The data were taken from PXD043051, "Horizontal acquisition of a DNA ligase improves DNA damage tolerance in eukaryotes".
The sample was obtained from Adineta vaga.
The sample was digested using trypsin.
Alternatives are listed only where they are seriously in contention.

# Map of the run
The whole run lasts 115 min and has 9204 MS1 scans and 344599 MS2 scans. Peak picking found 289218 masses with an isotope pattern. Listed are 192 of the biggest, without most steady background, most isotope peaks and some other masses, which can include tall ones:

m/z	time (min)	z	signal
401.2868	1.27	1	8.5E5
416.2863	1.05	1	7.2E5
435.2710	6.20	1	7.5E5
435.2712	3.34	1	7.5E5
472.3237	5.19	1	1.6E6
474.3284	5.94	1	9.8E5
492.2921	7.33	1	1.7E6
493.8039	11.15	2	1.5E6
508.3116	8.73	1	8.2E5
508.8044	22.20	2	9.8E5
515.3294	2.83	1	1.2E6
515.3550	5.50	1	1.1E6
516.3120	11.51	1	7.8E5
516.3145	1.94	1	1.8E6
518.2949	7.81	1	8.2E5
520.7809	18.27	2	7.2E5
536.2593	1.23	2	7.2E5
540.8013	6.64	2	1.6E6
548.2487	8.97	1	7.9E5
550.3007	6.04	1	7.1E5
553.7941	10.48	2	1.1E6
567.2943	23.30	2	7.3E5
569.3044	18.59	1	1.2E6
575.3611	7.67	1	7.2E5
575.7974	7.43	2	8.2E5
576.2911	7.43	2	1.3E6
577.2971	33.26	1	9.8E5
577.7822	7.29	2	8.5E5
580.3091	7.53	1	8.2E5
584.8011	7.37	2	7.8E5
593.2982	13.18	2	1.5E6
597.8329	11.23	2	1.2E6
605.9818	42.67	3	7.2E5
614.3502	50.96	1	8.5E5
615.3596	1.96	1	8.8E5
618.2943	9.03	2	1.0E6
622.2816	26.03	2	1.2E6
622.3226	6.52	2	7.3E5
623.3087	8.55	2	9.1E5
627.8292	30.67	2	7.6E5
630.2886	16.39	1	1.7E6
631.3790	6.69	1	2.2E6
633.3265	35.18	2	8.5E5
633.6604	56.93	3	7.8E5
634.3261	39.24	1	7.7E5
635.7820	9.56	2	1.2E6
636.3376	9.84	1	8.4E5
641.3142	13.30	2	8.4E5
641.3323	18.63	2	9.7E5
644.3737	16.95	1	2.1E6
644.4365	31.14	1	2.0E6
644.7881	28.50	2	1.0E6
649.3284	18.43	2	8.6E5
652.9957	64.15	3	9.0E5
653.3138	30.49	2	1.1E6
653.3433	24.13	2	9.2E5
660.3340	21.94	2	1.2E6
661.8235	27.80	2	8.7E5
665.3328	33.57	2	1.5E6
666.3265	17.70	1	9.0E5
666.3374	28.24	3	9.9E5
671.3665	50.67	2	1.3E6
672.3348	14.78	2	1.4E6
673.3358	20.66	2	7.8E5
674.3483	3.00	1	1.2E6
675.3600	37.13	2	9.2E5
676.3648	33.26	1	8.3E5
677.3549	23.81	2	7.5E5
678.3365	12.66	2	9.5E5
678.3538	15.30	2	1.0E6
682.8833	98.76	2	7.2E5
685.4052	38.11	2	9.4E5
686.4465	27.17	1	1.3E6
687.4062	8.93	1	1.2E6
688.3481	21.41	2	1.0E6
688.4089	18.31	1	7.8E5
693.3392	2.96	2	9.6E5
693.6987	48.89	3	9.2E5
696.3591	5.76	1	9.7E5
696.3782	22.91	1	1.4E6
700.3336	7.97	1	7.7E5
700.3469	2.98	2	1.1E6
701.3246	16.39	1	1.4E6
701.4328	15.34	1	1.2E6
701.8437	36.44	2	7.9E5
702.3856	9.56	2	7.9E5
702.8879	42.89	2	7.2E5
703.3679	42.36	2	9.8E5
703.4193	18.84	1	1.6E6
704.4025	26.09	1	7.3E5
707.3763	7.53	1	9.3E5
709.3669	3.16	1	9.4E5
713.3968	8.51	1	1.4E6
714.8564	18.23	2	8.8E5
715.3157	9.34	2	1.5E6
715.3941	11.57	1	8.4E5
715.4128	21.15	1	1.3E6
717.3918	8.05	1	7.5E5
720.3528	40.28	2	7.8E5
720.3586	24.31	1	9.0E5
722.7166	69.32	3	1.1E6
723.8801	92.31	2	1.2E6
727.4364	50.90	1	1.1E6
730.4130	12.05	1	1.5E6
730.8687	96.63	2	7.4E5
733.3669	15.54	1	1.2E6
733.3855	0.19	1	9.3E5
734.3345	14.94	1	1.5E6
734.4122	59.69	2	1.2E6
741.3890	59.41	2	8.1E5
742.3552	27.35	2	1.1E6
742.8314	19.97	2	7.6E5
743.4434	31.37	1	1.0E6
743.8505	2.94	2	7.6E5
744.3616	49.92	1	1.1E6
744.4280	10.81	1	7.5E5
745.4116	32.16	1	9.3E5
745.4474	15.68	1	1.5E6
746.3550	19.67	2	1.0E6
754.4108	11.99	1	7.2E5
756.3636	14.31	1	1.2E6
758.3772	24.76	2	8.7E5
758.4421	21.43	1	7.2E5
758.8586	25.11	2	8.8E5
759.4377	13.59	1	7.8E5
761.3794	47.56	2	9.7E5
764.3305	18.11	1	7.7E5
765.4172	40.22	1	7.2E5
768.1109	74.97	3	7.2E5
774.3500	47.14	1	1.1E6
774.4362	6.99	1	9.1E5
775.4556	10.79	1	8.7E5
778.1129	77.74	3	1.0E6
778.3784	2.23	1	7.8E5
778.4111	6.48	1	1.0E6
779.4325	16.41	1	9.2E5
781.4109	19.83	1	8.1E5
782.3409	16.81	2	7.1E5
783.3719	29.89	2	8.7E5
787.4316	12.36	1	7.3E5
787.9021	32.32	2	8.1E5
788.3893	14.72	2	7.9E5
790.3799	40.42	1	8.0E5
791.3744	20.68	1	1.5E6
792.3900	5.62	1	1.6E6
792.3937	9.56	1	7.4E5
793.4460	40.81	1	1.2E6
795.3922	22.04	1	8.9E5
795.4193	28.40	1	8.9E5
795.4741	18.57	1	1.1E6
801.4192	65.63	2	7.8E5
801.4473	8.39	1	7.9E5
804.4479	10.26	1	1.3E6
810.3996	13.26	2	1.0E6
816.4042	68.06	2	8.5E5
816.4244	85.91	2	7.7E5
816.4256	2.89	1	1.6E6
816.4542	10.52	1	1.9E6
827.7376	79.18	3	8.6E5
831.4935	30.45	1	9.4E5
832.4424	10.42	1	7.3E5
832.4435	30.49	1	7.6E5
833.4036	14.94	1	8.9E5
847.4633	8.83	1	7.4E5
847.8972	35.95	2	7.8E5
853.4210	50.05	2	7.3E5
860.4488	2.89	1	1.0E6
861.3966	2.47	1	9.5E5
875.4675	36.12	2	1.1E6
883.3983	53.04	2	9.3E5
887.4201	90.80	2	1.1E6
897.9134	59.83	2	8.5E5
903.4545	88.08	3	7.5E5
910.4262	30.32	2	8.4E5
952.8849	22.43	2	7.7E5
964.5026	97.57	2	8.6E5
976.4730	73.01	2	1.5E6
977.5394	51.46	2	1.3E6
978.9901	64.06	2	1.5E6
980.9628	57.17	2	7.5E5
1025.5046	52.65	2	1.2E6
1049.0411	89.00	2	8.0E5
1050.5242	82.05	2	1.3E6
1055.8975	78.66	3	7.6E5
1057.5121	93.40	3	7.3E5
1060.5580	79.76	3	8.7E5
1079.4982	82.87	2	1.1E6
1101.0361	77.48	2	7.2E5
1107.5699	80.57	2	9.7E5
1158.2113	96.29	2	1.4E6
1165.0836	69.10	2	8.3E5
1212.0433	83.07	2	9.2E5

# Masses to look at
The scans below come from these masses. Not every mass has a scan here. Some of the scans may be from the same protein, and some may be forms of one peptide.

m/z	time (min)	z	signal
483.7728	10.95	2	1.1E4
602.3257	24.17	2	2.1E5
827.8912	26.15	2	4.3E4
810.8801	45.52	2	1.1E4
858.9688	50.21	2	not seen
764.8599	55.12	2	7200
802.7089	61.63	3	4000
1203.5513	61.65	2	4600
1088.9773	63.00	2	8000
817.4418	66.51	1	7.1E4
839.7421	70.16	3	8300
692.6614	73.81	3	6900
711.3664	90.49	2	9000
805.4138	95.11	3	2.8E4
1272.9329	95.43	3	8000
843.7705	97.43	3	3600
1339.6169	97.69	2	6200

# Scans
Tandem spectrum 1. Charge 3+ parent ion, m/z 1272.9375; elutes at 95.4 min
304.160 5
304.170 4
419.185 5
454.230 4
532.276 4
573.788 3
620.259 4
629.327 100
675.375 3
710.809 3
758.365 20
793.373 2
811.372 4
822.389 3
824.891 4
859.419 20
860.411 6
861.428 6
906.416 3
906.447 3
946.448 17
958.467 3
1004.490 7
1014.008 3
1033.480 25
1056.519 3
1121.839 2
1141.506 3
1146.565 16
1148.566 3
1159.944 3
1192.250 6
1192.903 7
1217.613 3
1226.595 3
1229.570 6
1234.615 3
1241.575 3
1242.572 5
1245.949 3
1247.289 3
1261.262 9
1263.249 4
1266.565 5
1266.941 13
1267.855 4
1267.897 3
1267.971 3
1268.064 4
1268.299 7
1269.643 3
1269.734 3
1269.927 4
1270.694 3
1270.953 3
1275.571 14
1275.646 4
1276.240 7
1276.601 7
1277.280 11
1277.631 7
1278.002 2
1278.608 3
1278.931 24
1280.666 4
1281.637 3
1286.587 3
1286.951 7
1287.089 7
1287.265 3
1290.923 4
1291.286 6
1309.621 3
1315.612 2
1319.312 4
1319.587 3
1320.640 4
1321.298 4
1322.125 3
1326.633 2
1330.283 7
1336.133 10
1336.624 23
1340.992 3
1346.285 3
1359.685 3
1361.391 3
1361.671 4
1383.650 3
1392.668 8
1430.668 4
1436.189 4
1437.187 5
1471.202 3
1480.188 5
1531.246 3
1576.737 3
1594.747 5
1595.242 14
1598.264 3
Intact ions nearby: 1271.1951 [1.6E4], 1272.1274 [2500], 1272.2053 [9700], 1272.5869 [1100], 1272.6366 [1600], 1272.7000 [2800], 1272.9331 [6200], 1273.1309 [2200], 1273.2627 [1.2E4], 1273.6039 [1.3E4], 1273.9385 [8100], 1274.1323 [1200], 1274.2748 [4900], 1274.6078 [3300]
Fragment assignments: y(2) +ER at 304.160, y(3) +D at 419.185, y(4) +L at 532.276, y(5) +P at 629.327, y(6) +E at 758.365, y(7) +T at 859.419, y(8) +S at 946.448, y(9) +S at 1033.480, y(10) +L at 1146.565, y(10)++ at 573.788, y(12) +NV at 1359.685, y(25)++ at 1437.187, b(15)++ at 906.447, b(21)++ at 1229.570, b(22)++ +N at 1286.587, b(23)++ +V at 1336.133, b(24)++ +L at 1392.668, b(25)++ +S at 1436.189, b(28)++ +STE at 1594.747, b(17)-H2O++ at 1004.490, b(26)-NH3++ at 1471.202, precursor-H2O+++ at 1266.941, b(22)++ isotope at 1287.089, b(23)++ isotope at 1336.624, b(28)++ isotope at 1595.242
Ranked matches: {"SE[Methyl]PIEQVFPHEDILYLTSESENVLSSTEPLDER": "15%", "SEPIE[Methyl]QVFPHEDILYLTSESENVLSSTEPLDER": "15%", "something else": "70%"}

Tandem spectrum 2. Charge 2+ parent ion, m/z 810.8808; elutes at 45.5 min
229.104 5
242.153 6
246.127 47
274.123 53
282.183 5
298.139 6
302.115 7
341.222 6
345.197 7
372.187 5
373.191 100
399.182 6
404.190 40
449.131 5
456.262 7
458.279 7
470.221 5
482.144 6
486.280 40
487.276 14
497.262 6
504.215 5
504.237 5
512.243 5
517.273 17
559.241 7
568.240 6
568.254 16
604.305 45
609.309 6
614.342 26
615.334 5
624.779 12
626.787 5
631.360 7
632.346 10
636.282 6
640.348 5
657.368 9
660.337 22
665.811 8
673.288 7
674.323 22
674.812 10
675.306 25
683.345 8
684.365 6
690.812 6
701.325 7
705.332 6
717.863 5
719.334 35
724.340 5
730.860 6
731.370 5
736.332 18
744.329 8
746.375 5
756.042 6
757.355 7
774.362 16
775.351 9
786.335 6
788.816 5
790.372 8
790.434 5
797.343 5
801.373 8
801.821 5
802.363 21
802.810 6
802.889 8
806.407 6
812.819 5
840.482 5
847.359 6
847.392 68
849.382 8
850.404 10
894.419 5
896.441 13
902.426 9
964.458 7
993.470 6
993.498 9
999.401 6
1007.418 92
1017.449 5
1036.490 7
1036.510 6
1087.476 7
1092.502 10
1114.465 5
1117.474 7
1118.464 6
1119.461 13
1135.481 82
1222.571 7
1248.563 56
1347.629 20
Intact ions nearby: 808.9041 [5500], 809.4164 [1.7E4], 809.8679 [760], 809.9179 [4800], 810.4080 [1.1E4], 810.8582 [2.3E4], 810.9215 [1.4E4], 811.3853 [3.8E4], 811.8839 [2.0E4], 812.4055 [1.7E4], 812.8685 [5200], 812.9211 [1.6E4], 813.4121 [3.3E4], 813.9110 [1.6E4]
Fragment assignments: y(4) at 404.190, y(5) +L at 517.273, y(6) +S at 604.305, y(7) +D at 719.334, y(8) +A at 790.372, y(9) +G at 847.392, y(10) +C[Carbamidomethyl] at 1007.418, y(10)++ at 504.215, y(11) +Q at 1135.481, y(11)++ at 568.240, y(12) +L at 1248.563, y(12)++ at 624.779, y(13) +V at 1347.629, y(13)++ at 674.323, y(14)++ +I at 730.860, b(2) +C[Carbamidomethyl]I at 274.123, b(3) +V at 373.191, b(4) +L at 486.280, b(5) +Q at 614.342, b(6) +C[Carbamidomethyl] at 774.362, b(8) +GA at 902.426, b(9) +D at 1017.449, y(7)-H2O at 701.325, y(11)-H2O at 1117.474, y(11)-NH3 at 1118.464, y(11)-H2O++ at 559.241, y(13)-NH3++ at 665.811, a(2) at 246.127, a(3) at 345.197, a(4) at 458.279, a(6) at 746.375, precursor-NH3++ at 802.363, int(VLQ) at 341.222
Ranked matches: {"C[Carbamidomethyl]IVLQC[Carbamidomethyl]GADSLGGDR": "99%"}

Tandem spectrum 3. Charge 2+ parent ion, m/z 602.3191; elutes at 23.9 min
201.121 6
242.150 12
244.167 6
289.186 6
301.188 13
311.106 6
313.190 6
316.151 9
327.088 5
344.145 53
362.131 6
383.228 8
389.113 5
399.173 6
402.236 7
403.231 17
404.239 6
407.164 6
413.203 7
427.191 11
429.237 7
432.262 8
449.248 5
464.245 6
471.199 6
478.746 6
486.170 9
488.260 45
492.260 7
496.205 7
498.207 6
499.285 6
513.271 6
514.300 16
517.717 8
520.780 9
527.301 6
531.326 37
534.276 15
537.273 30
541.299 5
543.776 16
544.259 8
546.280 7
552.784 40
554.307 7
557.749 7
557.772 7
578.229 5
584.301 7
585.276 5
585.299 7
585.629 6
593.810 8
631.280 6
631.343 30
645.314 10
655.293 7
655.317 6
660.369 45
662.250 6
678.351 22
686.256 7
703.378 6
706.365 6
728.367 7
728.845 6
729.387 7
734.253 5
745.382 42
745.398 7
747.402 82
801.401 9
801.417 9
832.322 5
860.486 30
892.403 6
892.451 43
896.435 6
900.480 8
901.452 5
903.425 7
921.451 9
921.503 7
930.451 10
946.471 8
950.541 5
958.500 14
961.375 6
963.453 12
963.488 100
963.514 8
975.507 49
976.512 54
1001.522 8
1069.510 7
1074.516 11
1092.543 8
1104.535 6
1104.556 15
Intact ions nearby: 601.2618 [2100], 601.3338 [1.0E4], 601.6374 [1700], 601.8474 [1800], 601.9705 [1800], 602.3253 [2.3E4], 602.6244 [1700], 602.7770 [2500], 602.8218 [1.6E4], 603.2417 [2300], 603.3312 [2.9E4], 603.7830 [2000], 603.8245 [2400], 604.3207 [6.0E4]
Fragment assignments: no ion series assigned
Ranked matches: no peptide assigned

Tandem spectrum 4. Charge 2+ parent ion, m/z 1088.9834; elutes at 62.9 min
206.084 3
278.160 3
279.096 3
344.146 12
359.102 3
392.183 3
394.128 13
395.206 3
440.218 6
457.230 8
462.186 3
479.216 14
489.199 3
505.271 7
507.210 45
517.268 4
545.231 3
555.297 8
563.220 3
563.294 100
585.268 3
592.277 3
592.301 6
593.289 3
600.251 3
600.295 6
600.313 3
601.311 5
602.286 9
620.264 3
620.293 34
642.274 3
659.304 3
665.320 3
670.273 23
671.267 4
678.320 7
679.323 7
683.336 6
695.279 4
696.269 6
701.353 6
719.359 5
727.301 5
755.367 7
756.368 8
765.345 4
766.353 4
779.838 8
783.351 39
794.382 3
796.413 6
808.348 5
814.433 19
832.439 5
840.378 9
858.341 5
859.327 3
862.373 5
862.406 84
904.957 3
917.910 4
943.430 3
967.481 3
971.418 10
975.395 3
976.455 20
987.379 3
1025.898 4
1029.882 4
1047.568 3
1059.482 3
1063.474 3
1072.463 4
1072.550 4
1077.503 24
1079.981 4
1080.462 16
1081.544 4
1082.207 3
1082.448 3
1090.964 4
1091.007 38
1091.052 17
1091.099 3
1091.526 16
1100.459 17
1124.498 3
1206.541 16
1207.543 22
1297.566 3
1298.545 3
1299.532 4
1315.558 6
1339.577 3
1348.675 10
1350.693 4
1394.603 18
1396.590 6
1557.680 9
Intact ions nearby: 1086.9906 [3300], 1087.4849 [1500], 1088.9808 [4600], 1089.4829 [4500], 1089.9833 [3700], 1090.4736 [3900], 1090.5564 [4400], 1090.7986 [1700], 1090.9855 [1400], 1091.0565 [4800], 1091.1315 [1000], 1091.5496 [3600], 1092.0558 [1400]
Fragment assignments: y(4) at 563.294, y(5) +D at 678.320, y(6) +S at 765.345, y(7) +P at 862.406, y(8) +N at 976.455, y(9) +T at 1077.503, y(10) +E at 1206.541, y(12) +GM at 1394.603, y(13) +Y at 1557.680, b(3) +IDD at 344.146, b(4) +Y at 507.210, b(5) +L at 620.293, b(6) +Y at 783.351, b(7) +G at 840.378, b(8) +M at 971.418, b(9) +E at 1100.459, b(11) +TN at 1315.558, y(9)-H2O at 1059.482, b(4)-H2O at 489.199, b(5)-H2O at 602.286, b(9)-H2O at 1082.448, a(4) at 479.216, a(5) at 592.301, a(6) at 755.367, a(8) at 943.430, a(9) at 1072.463, precursor-H2O++ at 1079.981, precursor-NH3++ at 1080.462, int(DY) at 279.096, int(DYL) at 392.183, int(DDY) at 394.128, int(YLY) at 440.218, y(10) isotope at 1207.543
Ranked matches: {"IDDYLYGMETNPSDPQYR": "99%"}

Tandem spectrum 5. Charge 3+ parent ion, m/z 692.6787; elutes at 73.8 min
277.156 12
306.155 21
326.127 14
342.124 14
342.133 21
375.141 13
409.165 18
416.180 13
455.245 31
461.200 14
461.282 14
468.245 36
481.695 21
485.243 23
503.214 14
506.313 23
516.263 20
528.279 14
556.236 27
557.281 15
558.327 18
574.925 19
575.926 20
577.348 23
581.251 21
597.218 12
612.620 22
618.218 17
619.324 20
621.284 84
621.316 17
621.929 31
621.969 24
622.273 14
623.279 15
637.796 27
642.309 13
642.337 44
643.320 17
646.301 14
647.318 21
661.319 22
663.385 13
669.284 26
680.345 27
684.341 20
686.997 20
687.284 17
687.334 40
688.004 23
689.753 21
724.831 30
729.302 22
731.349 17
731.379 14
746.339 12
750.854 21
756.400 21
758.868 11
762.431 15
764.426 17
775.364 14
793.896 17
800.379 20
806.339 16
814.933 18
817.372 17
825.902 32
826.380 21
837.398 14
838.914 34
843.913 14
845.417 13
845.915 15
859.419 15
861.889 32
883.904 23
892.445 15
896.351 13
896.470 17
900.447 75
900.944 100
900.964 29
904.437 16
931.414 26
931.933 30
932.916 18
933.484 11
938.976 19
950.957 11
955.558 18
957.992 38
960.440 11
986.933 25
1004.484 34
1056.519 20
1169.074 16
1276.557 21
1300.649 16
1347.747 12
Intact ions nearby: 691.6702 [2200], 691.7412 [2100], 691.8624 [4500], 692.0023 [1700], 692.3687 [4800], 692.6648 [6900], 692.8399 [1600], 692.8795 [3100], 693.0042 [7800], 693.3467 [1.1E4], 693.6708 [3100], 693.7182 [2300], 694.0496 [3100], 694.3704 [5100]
Fragment assignments: no ion series assigned
Ranked matches: no peptide assigned

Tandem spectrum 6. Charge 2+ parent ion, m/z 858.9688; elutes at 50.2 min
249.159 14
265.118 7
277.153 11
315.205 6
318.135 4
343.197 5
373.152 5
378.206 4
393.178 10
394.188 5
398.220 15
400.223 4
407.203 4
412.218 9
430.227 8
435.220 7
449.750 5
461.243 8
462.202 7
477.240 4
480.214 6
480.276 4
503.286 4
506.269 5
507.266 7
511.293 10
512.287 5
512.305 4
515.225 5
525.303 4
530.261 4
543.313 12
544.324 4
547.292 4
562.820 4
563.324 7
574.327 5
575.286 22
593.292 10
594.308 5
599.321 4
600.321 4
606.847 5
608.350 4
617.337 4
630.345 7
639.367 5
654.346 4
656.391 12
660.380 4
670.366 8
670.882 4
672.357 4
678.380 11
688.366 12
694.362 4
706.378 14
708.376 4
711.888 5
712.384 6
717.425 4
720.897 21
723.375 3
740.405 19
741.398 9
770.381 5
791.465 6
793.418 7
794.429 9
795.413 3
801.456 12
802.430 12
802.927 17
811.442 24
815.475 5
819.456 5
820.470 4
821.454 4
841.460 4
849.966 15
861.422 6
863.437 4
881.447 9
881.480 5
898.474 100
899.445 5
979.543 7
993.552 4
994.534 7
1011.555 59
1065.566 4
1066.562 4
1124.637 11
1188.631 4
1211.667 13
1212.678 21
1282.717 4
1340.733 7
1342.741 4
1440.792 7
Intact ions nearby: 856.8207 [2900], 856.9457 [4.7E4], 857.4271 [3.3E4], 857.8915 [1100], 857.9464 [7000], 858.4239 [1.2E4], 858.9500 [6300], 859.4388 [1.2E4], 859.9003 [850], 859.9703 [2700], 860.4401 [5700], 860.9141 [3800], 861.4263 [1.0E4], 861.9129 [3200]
Fragment assignments: y(3) +NHK at 398.220, y(4) +L at 511.293, y(5) +Q at 639.367, y(6) +T at 740.405, y(7) +A at 811.442, y(8) +S at 898.474, y(8)++ at 449.750, y(9) +L at 1011.555, y(10) +L at 1124.637, y(10)++ at 562.820, y(11) +S at 1211.667, y(12) +A at 1282.717, y(13)++ +G at 670.366, y(14) +T at 1440.792, y(14)++ at 720.897, y(15)++ +Y at 802.430, b(2) +LY at 277.153, b(3) +T at 378.206, b(4) +G at 435.220, b(5) +A at 506.269, b(6) +S at 593.292, b(7) +L at 706.378, b(8) +L at 819.456, y(6)-NH3 at 723.375, y(7)-H2O at 793.418, y(7)-NH3 at 794.429, y(8)-NH3 at 881.447, y(9)-H2O at 993.552, y(9)-NH3 at 994.534, y(14)-H2O++ at 711.888, y(14)-NH3++ at 712.384, b(6)-H2O at 575.286, b(7)-H2O at 688.366, b(8)-H2O at 801.456, b(12)-H2O at 1188.631, a(2) at 249.159, a(7) at 678.380, a(8) at 791.465, precursor-H2O++ at 849.966, int(YT) at 265.118, int(TQL) at 343.197, int(YTGA) at 393.178, y(15)++ isotope at 802.927
Ranked matches: {"LYTGASLLSATQLNHK": "99%"}

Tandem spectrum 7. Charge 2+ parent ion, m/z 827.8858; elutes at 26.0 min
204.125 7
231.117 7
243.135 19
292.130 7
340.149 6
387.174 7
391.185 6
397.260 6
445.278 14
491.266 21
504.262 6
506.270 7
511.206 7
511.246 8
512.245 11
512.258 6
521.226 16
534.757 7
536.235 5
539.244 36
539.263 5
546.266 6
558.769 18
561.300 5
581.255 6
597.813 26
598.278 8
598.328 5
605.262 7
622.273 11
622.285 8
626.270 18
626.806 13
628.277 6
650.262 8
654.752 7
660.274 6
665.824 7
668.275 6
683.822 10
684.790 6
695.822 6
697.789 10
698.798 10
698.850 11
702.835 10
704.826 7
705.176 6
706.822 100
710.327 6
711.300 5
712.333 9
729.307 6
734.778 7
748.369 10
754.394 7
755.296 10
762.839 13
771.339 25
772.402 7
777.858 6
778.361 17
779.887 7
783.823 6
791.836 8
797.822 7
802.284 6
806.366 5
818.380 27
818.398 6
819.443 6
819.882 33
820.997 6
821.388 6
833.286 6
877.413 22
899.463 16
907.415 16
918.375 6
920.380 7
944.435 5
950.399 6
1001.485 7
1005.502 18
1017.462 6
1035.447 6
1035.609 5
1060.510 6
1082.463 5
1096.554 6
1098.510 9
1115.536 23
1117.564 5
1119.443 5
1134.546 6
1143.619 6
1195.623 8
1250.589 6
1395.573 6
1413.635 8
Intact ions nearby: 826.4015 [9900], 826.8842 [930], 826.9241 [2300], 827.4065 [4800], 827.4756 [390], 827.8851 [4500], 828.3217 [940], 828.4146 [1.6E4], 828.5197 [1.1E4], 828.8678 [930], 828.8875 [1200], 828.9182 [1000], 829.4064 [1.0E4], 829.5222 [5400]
Fragment assignments: y(4) at 491.266, y(6) +QE at 748.369, y(7) +E at 877.413, y(8) +K at 1005.502, y(9) +E at 1134.546, y(11)++ +YD at 706.822, y(12)++ +E at 771.339, b(2) +IE at 243.135, b(4) +YD at 521.226, b(5) +E at 650.262, b(6) +K at 778.361, b(7) +E at 907.415, b(8) +Q at 1035.447, y(9)-H2O++ at 558.769, y(12)-NH3++ at 762.839, b(8)-H2O at 1017.462, a(5) at 622.273, int(YDEK) at 536.235
Ranked matches: {"IEYDEKEQEC[Carbamidomethyl]LAK": "99%"}
Apparently also in the isolation window: VMGNHSEYYQNALK, 2+, precursor 827.39. Ions: b(2) at 231.117, y(4) at 445.278, b(5) at 539.244, b(6) at 626.270, y(7) at 899.463, b(8) at 918.375, y(9) at 1115.536

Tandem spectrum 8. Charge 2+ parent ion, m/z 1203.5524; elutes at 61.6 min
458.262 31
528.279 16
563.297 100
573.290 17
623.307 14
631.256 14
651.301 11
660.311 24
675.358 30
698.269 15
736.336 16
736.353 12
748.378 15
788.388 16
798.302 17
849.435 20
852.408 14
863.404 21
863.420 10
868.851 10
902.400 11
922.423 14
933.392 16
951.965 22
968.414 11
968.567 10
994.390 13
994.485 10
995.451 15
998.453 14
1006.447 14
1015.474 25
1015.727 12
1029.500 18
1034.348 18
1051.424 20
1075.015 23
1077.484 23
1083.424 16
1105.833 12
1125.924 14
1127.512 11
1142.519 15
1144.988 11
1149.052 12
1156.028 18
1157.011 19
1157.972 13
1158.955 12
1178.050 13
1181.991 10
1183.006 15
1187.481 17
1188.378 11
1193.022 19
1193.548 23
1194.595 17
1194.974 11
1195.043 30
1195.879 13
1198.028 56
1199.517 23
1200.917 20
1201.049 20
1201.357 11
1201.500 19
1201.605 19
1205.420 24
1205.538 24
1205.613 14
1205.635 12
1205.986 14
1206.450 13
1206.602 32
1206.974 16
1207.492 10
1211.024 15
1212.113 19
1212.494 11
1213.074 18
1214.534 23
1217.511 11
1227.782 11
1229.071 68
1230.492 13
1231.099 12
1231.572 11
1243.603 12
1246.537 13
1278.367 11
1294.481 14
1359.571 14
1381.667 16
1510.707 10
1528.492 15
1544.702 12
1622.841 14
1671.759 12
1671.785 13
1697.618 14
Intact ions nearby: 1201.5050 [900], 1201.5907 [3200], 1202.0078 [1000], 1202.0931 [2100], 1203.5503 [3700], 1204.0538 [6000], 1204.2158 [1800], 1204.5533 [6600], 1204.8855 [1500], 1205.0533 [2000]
Compared with scan 4, this peptide measures about 229.14 Da heavier. The peaks in common include that scan's y(4). Moved by the same mass: scan 4's b(3) to 573.290 (b(5) here), b(4) to 736.353 (b(6) here), b(5) to 849.435 (b(7) here), b(11) to 1544.702 (b(13) here).
Fragment assignments: y(4) at 563.297, b(4) at 458.262, b(5) +D at 573.290, b(6) +Y at 736.353, b(7) +L at 849.435, b(13) at 1544.702, y(5)-H2O at 660.311, b(8)-H2O at 994.485, precursor-NH3++ at 1195.043
Ranked matches: {"TKIDDYLYGMETNPSDPQYR": "90%"}

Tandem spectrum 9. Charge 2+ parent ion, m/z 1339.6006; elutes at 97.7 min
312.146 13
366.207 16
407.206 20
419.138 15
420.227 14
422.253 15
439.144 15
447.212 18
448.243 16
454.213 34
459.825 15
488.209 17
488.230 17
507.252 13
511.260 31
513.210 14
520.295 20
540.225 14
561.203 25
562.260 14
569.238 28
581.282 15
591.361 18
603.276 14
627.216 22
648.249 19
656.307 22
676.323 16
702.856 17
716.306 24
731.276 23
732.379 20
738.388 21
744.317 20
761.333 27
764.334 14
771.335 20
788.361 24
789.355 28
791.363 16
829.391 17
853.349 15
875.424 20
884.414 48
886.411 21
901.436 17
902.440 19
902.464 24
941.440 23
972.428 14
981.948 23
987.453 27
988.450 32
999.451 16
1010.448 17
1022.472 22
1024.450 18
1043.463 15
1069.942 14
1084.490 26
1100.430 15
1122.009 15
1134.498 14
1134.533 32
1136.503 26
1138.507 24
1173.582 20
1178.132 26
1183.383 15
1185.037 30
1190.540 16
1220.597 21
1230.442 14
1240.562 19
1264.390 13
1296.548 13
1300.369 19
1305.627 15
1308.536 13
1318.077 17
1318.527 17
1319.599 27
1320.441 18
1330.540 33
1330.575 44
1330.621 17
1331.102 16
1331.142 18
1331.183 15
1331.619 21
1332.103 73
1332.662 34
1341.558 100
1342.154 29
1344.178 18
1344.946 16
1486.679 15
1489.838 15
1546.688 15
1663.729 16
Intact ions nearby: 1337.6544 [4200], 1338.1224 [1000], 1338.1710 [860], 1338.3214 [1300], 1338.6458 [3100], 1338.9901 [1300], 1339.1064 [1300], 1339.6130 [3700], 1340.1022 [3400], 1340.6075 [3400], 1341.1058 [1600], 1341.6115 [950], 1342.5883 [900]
Fragment assignments: y(3) +FC[Carbamidomethyl]K at 454.213, y(4) +D at 569.238, y(5) +F at 716.306, y(6) +L at 829.391, y(7) +G at 886.411, y(8) +T at 987.453, y(9) +F at 1134.533, y(18)++ at 1084.490, b(4) at 511.260, b(6) +YN at 788.361, b(7) +L at 901.436, b(5)-H2O at 656.307, b(6)-NH3 at 771.335, b(7)-NH3 at 884.414, b(8)-NH3 at 941.440, b(11)-H2O at 1330.540, precursor-NH3++ at 1331.102, b(7) isotope at 902.440, y(8) isotope at 988.450
Ranked matches: {"FYSIYNLGDDC[Carbamidomethyl]PVFTGLFDFC[Carbamidomethyl]K": "90%"}

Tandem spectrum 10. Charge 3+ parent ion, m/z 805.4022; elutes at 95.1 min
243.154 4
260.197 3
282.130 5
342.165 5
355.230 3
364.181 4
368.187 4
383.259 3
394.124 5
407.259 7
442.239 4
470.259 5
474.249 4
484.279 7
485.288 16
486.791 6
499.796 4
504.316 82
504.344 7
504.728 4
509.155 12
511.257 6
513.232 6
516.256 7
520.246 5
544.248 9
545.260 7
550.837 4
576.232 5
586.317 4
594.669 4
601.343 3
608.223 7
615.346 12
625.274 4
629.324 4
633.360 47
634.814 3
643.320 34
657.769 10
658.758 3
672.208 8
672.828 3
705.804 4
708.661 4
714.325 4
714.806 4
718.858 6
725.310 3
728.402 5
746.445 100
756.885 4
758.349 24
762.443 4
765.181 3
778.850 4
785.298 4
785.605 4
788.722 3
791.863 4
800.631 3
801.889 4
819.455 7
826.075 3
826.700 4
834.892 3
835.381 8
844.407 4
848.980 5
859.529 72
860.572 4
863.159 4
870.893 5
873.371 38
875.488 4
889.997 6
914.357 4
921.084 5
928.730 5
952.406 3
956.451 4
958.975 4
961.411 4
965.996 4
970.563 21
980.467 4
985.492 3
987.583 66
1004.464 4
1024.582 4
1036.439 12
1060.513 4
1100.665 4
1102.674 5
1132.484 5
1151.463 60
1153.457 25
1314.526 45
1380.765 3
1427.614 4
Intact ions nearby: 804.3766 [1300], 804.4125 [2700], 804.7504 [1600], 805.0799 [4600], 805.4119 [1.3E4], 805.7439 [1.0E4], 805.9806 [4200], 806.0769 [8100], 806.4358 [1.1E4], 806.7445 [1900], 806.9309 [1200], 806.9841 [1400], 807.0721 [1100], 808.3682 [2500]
Fragment assignments: y(2) +LK at 260.197, y(3) +F at 407.259, y(4) +P at 504.316, y(5) +E at 633.360, y(6) +I at 746.445, y(7) +I at 859.529, b(5) at 544.248, b(6) +V at 643.320, b(7) +D at 758.349, b(8) +D at 873.371, b(9) +Y at 1036.439, b(10) +D at 1151.463, b(10)++ at 576.232, b(11) +Y at 1314.526, b(11)++ at 657.769, b(12) +L at 1427.614, b(14)++ +KI at 834.892, y(5)-H2O at 615.346, a(5) at 516.256, int(DDY) at 394.124, int(DDYD) at 509.155
Ranked matches: {"HGSVYVDDYDYLKIIEPFLK": "90%"}

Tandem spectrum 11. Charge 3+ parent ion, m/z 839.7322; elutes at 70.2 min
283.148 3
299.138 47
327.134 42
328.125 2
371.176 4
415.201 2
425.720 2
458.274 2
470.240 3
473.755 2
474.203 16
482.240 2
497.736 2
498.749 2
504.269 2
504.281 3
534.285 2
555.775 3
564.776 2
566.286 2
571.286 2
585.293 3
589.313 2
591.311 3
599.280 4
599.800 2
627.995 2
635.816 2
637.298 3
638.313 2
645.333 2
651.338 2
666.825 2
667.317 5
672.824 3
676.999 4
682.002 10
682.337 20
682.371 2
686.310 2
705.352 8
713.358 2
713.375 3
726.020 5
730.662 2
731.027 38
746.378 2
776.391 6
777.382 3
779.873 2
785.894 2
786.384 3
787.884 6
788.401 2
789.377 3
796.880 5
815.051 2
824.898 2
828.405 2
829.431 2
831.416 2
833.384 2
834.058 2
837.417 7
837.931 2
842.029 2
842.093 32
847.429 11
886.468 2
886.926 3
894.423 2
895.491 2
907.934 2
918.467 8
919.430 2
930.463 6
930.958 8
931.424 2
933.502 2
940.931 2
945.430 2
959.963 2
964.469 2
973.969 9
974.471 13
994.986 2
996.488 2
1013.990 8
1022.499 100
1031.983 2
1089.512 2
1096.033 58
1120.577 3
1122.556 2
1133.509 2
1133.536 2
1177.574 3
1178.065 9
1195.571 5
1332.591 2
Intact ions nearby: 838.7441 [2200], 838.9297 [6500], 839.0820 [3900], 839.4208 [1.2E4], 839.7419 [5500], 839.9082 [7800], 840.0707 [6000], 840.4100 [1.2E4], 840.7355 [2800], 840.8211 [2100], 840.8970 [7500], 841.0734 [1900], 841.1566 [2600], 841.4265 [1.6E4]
Fragment assignments: no ion series assigned
Ranked matches: no reliable match

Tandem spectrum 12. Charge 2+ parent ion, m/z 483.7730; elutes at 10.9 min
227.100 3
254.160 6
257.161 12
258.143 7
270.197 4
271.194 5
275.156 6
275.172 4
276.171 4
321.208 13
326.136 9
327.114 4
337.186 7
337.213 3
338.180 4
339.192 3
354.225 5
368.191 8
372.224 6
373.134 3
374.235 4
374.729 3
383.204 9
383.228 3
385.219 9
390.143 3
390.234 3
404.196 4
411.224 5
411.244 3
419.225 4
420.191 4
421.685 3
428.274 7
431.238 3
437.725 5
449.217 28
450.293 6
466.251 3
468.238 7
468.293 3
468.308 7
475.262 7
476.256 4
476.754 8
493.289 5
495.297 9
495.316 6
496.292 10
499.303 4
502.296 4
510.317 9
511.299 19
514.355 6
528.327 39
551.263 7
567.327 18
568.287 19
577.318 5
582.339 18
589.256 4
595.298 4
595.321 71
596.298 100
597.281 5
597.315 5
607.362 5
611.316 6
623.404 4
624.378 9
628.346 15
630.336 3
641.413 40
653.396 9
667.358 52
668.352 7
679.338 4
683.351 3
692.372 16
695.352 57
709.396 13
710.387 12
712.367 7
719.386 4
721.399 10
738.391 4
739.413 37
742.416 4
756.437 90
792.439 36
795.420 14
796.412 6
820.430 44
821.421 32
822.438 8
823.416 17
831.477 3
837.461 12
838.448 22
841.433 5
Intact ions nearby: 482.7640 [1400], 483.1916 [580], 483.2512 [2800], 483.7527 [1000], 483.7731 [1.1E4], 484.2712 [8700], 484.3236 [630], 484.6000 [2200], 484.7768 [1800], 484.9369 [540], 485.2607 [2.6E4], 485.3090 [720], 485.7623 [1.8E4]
Fragment assignments: y(2) +QK at 275.172, y(3) +P at 372.224, y(4) +R at 528.327, y(5) +L at 641.413, y(5)++ at 321.208, y(6) +D at 756.437, b(3) +[Glu->pyro-Glu]-EVD at 326.136, b(5) +LR at 595.321, b(6) +P at 692.372, b(7) +Q at 820.430, y(2)-H2O at 257.161, y(2)-NH3 at 258.143, y(4)-H2O at 510.317, y(4)-NH3 at 511.299, y(5)-NH3 at 624.378, y(6)-NH3 at 739.413, b(6)-NH3++ at 338.180, a(5) at 567.327, a(7) at 792.439, precursor-NH3++ at 475.262, int(DLR) at 385.219
Ranked matches: {"[Glu->pyro-Glu]-EVDLRPQK": "70%", "something else": "30%"}

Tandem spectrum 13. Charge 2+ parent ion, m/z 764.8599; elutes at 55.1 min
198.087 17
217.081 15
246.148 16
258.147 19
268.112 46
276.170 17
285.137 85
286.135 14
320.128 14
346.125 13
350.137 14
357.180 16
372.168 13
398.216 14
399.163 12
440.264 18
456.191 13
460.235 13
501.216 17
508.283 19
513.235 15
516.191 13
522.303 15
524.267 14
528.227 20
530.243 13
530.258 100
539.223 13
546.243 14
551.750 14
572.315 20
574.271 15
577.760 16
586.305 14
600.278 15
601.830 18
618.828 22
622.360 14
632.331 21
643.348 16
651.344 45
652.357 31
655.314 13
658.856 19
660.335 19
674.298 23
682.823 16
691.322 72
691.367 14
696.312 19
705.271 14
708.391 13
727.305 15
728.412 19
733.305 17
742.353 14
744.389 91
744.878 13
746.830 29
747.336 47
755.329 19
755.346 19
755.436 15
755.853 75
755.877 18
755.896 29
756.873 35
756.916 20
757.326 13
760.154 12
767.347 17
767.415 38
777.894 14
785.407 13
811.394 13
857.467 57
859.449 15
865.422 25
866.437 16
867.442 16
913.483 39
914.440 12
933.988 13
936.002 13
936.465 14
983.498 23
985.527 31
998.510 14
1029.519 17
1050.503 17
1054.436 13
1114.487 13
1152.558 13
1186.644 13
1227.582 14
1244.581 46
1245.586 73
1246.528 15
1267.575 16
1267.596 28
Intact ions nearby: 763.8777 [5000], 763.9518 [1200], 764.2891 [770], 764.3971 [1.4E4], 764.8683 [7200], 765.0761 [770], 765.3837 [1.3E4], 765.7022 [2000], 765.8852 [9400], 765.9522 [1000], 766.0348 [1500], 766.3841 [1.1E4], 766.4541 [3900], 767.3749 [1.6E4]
Fragment assignments: y(4) at 522.303, y(5) +E at 651.344, y(7) +YV at 913.483, y(10) +SED at 1244.581, y(11)++ +H at 691.322, b(2) +FH at 285.137, b(3) +S at 372.168, b(4) +E at 501.216, b(10) at 1267.575, y(11)-NH3++ at 682.823, precursor-H2O++ at 755.853
Ranked matches: {"FHSEDYVEFLSR": "99%"}

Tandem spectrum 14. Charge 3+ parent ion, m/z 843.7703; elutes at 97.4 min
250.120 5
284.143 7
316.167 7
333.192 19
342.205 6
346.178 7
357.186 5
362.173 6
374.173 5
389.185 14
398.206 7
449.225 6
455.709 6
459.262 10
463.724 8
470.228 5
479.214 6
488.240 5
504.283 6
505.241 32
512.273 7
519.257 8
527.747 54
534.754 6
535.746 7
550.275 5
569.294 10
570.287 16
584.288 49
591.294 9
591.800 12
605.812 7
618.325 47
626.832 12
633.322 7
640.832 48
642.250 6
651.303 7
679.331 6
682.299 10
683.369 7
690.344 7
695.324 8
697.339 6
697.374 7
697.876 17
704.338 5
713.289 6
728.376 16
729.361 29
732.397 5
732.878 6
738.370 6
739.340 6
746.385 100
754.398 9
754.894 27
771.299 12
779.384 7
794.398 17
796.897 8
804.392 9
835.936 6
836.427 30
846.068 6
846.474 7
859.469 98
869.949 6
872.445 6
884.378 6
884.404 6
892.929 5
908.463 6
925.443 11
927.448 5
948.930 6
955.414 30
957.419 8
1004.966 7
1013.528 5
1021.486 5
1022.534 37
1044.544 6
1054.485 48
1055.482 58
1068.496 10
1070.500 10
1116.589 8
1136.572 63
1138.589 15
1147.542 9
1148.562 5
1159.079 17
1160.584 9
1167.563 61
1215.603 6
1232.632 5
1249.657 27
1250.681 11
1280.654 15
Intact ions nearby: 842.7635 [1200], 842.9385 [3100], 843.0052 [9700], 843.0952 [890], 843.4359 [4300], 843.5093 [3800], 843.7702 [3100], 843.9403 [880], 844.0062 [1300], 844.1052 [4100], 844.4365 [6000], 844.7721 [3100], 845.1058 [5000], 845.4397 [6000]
Fragment assignments: y(2) +WK at 333.192, y(4) +GD at 505.241, y(5) +L at 618.325, y(6) +Q at 746.385, y(7) +I at 859.469, y(8) +Y at 1022.534, y(9) +N at 1136.572, y(10) +L at 1249.657, y(19)++ at 1159.079, y(20)++ +L at 1215.603, b(6) at 695.324, b(7) +V at 794.398, b(8) +M at 925.443, b(9) +E at 1054.485, b(9)++ at 527.747, b(10) +I at 1167.563, b(10)++ at 584.288, b(11) +L at 1280.654, b(11)++ at 640.832, b(12)++ +L at 697.374, b(13)++ +N at 754.398, b(14)++ +Y at 835.936, y(2)-NH3 at 316.167, y(6)-H2O at 728.376, y(6)-NH3 at 729.361, y(10)-NH3 at 1232.632, b(7)-NH3++ at 389.185, int(MEI) at 374.173, int(LLNY) at 504.283, int(NYIQ) at 519.257, b(9) isotope at 1055.482
Ranked matches: {"VLAC[Carbamidomethyl]NHVMEILLNYIQLGDWK": "99%"}

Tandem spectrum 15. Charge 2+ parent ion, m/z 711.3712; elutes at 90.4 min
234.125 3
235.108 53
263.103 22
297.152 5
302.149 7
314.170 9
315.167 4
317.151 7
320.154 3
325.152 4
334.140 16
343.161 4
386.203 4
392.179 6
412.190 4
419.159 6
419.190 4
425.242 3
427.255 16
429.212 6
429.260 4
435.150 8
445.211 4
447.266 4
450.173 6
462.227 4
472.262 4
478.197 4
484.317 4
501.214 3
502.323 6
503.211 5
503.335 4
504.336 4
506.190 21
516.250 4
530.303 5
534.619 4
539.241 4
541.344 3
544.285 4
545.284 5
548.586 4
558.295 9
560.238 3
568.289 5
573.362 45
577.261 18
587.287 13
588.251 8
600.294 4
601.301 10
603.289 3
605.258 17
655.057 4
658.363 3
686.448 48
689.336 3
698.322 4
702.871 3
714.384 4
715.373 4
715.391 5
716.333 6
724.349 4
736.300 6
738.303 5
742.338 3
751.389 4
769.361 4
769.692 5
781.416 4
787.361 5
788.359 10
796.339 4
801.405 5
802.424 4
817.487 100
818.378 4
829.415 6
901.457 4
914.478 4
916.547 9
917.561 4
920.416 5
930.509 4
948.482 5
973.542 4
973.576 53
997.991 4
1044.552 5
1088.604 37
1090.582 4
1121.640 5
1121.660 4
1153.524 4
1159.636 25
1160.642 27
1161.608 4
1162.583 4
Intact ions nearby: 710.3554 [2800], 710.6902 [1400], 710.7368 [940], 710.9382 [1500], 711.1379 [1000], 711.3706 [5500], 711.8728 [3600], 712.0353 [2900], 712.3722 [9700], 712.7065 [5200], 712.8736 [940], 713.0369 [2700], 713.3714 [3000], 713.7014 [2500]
Fragment assignments: y(4) at 502.323, y(5) +A at 573.362, y(6) +I at 686.448, y(7) +M at 817.487, y(8) +V at 916.547, y(9) +G at 973.576, y(10) +D at 1088.604, y(11) +A at 1159.636, b(2) +DF at 263.103, b(3) +A at 334.140, b(5) +DG at 506.190, b(6) +V at 605.258, b(7) +M at 736.300, b(9) +IA at 920.416, y(4)-H2O at 484.317, a(2) at 235.108, a(5) at 478.197, a(6) at 577.261, int(IAE) at 314.170, int(ADGV) at 343.161, int(IAEL) at 427.255, int(MIAE) at 445.211, y(11) isotope at 1160.642
Ranked matches: {"DFADGVMIAELIK": "99%"}

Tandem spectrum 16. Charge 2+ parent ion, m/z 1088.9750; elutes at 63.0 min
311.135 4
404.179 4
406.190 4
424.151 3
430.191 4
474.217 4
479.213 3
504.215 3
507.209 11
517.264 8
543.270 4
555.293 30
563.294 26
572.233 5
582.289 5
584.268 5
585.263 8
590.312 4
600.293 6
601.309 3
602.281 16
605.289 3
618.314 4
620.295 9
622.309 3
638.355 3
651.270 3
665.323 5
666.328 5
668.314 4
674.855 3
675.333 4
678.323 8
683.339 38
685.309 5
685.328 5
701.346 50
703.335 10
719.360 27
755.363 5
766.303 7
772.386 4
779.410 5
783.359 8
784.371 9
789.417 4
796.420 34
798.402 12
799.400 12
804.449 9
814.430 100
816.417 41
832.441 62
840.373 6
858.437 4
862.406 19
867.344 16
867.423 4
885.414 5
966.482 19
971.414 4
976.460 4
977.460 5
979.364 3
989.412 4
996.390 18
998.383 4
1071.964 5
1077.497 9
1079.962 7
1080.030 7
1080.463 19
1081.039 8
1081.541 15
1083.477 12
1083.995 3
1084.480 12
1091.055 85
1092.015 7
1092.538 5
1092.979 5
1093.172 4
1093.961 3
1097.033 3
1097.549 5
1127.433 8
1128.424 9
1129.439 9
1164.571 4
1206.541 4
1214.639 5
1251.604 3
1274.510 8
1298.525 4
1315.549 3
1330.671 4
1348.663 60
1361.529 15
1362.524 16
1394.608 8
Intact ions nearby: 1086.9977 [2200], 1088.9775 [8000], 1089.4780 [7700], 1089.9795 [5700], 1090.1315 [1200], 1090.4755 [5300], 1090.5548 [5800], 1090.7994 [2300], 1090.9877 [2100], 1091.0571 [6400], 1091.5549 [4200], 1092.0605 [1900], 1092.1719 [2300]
Same precursor as scan 4 and at about the same time. Shared peaks include scan 4's b(11), y(4), y(5), y(7), y(8), y(9), y(10) and y(12).
Fragment assignments: y(4) at 563.294, y(5) +D at 678.323, y(7) +PS at 862.406, y(8) +N at 976.460, y(9) +T at 1077.497, y(10) +E at 1206.541, y(12) +GM at 1394.608, b(4) at 507.209, b(5) +L at 620.295, b(6) +Y at 783.359, b(7) +G at 840.373, b(8) +M at 971.414, b(11) +ETN at 1315.549, b(5)-H2O at 602.281, b(11)-NH3 at 1298.525, a(4) at 479.213, a(6) at 755.363, precursor-NH3++ at 1080.463
Ranked matches: {"IDDYLYGMETNPSDPQYR": "90%"}

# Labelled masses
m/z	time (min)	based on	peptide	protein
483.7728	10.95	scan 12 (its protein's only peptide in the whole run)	[Glu->pyro-Glu]-EVDLRPQK (uncertain)	Hypoxia up-regulated protein 1 (A0A819TGJ4), if the peptide is right (rests on one peptide)
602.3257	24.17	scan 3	unknown	-
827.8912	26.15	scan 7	IEYDEKEQEC[Carbamidomethyl]LAK	Calponin-homology (CH) domain-containing protein (A0A813ZHC5)
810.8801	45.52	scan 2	C[Carbamidomethyl]IVLQC[Carbamidomethyl]GADSLGGDR	Histone deacetylase (A0A813XR46)
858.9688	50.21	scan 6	LYTGASLLSATQLNHK	Histone deacetylase (A0A813XR46)
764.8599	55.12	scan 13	FHSEDYVEFLSR	Histone deacetylase (A0A813XR46)
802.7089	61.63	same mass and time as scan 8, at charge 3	TKIDDYLYGMETNPSDPQYR	Calponin-homology (CH) domain-containing protein (A0A813ZHC5)
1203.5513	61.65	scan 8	TKIDDYLYGMETNPSDPQYR	Calponin-homology (CH) domain-containing protein (A0A813ZHC5)
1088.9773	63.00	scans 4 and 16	IDDYLYGMETNPSDPQYR	Calponin-homology (CH) domain-containing protein (A0A813ZHC5)
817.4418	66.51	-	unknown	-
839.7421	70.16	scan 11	unknown	-
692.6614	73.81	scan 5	unknown	-
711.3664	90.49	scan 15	DFADGVMIAELIK	Calponin-homology (CH) domain-containing protein (A0A813ZHC5)
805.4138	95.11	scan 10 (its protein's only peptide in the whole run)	HGSVYVDDYDYLKIIEPFLK	Uncharacterized protein (A0A815W814) (rests on one peptide)
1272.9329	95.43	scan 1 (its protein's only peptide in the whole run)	SE[Methyl]PIEQVFPHEDILYLTSESENVLSSTEPLDER (only a guess)	tRNA (guanine(9)-N(1))-methyltransferase (A0A815Y477), if the peptide is right (rests on one peptide)
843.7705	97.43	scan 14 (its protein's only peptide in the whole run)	VLAC[Carbamidomethyl]NHVMEILLNYIQLGDWK	tRNA (guanine(9)-N(1))-methyltransferase (A0A815Y477) (rests on one peptide)
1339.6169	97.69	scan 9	FYSIYNLGDDC[Carbamidomethyl]PVFTGLFDFC[Carbamidomethyl]K	Histone deacetylase (A0A813XR46)

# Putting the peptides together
- Scans 2, 6, 9 and 13: 4 peptides of Histone deacetylase (EDS130_LOCUS8736, A0A813XR46, Adineta ricciae). These scans cover residues 64-75, 86-123 and 254-268 of its 422 residues.
- Scans 4, 7, 8, 15 and 16: 4 peptides of Calponin-homology (CH) domain-containing protein (EDS130_LOCUS9632, A0A813ZHC5, Adineta ricciae). These scans cover residues 87-99, 164-183 and 260-272 of its 329 residues.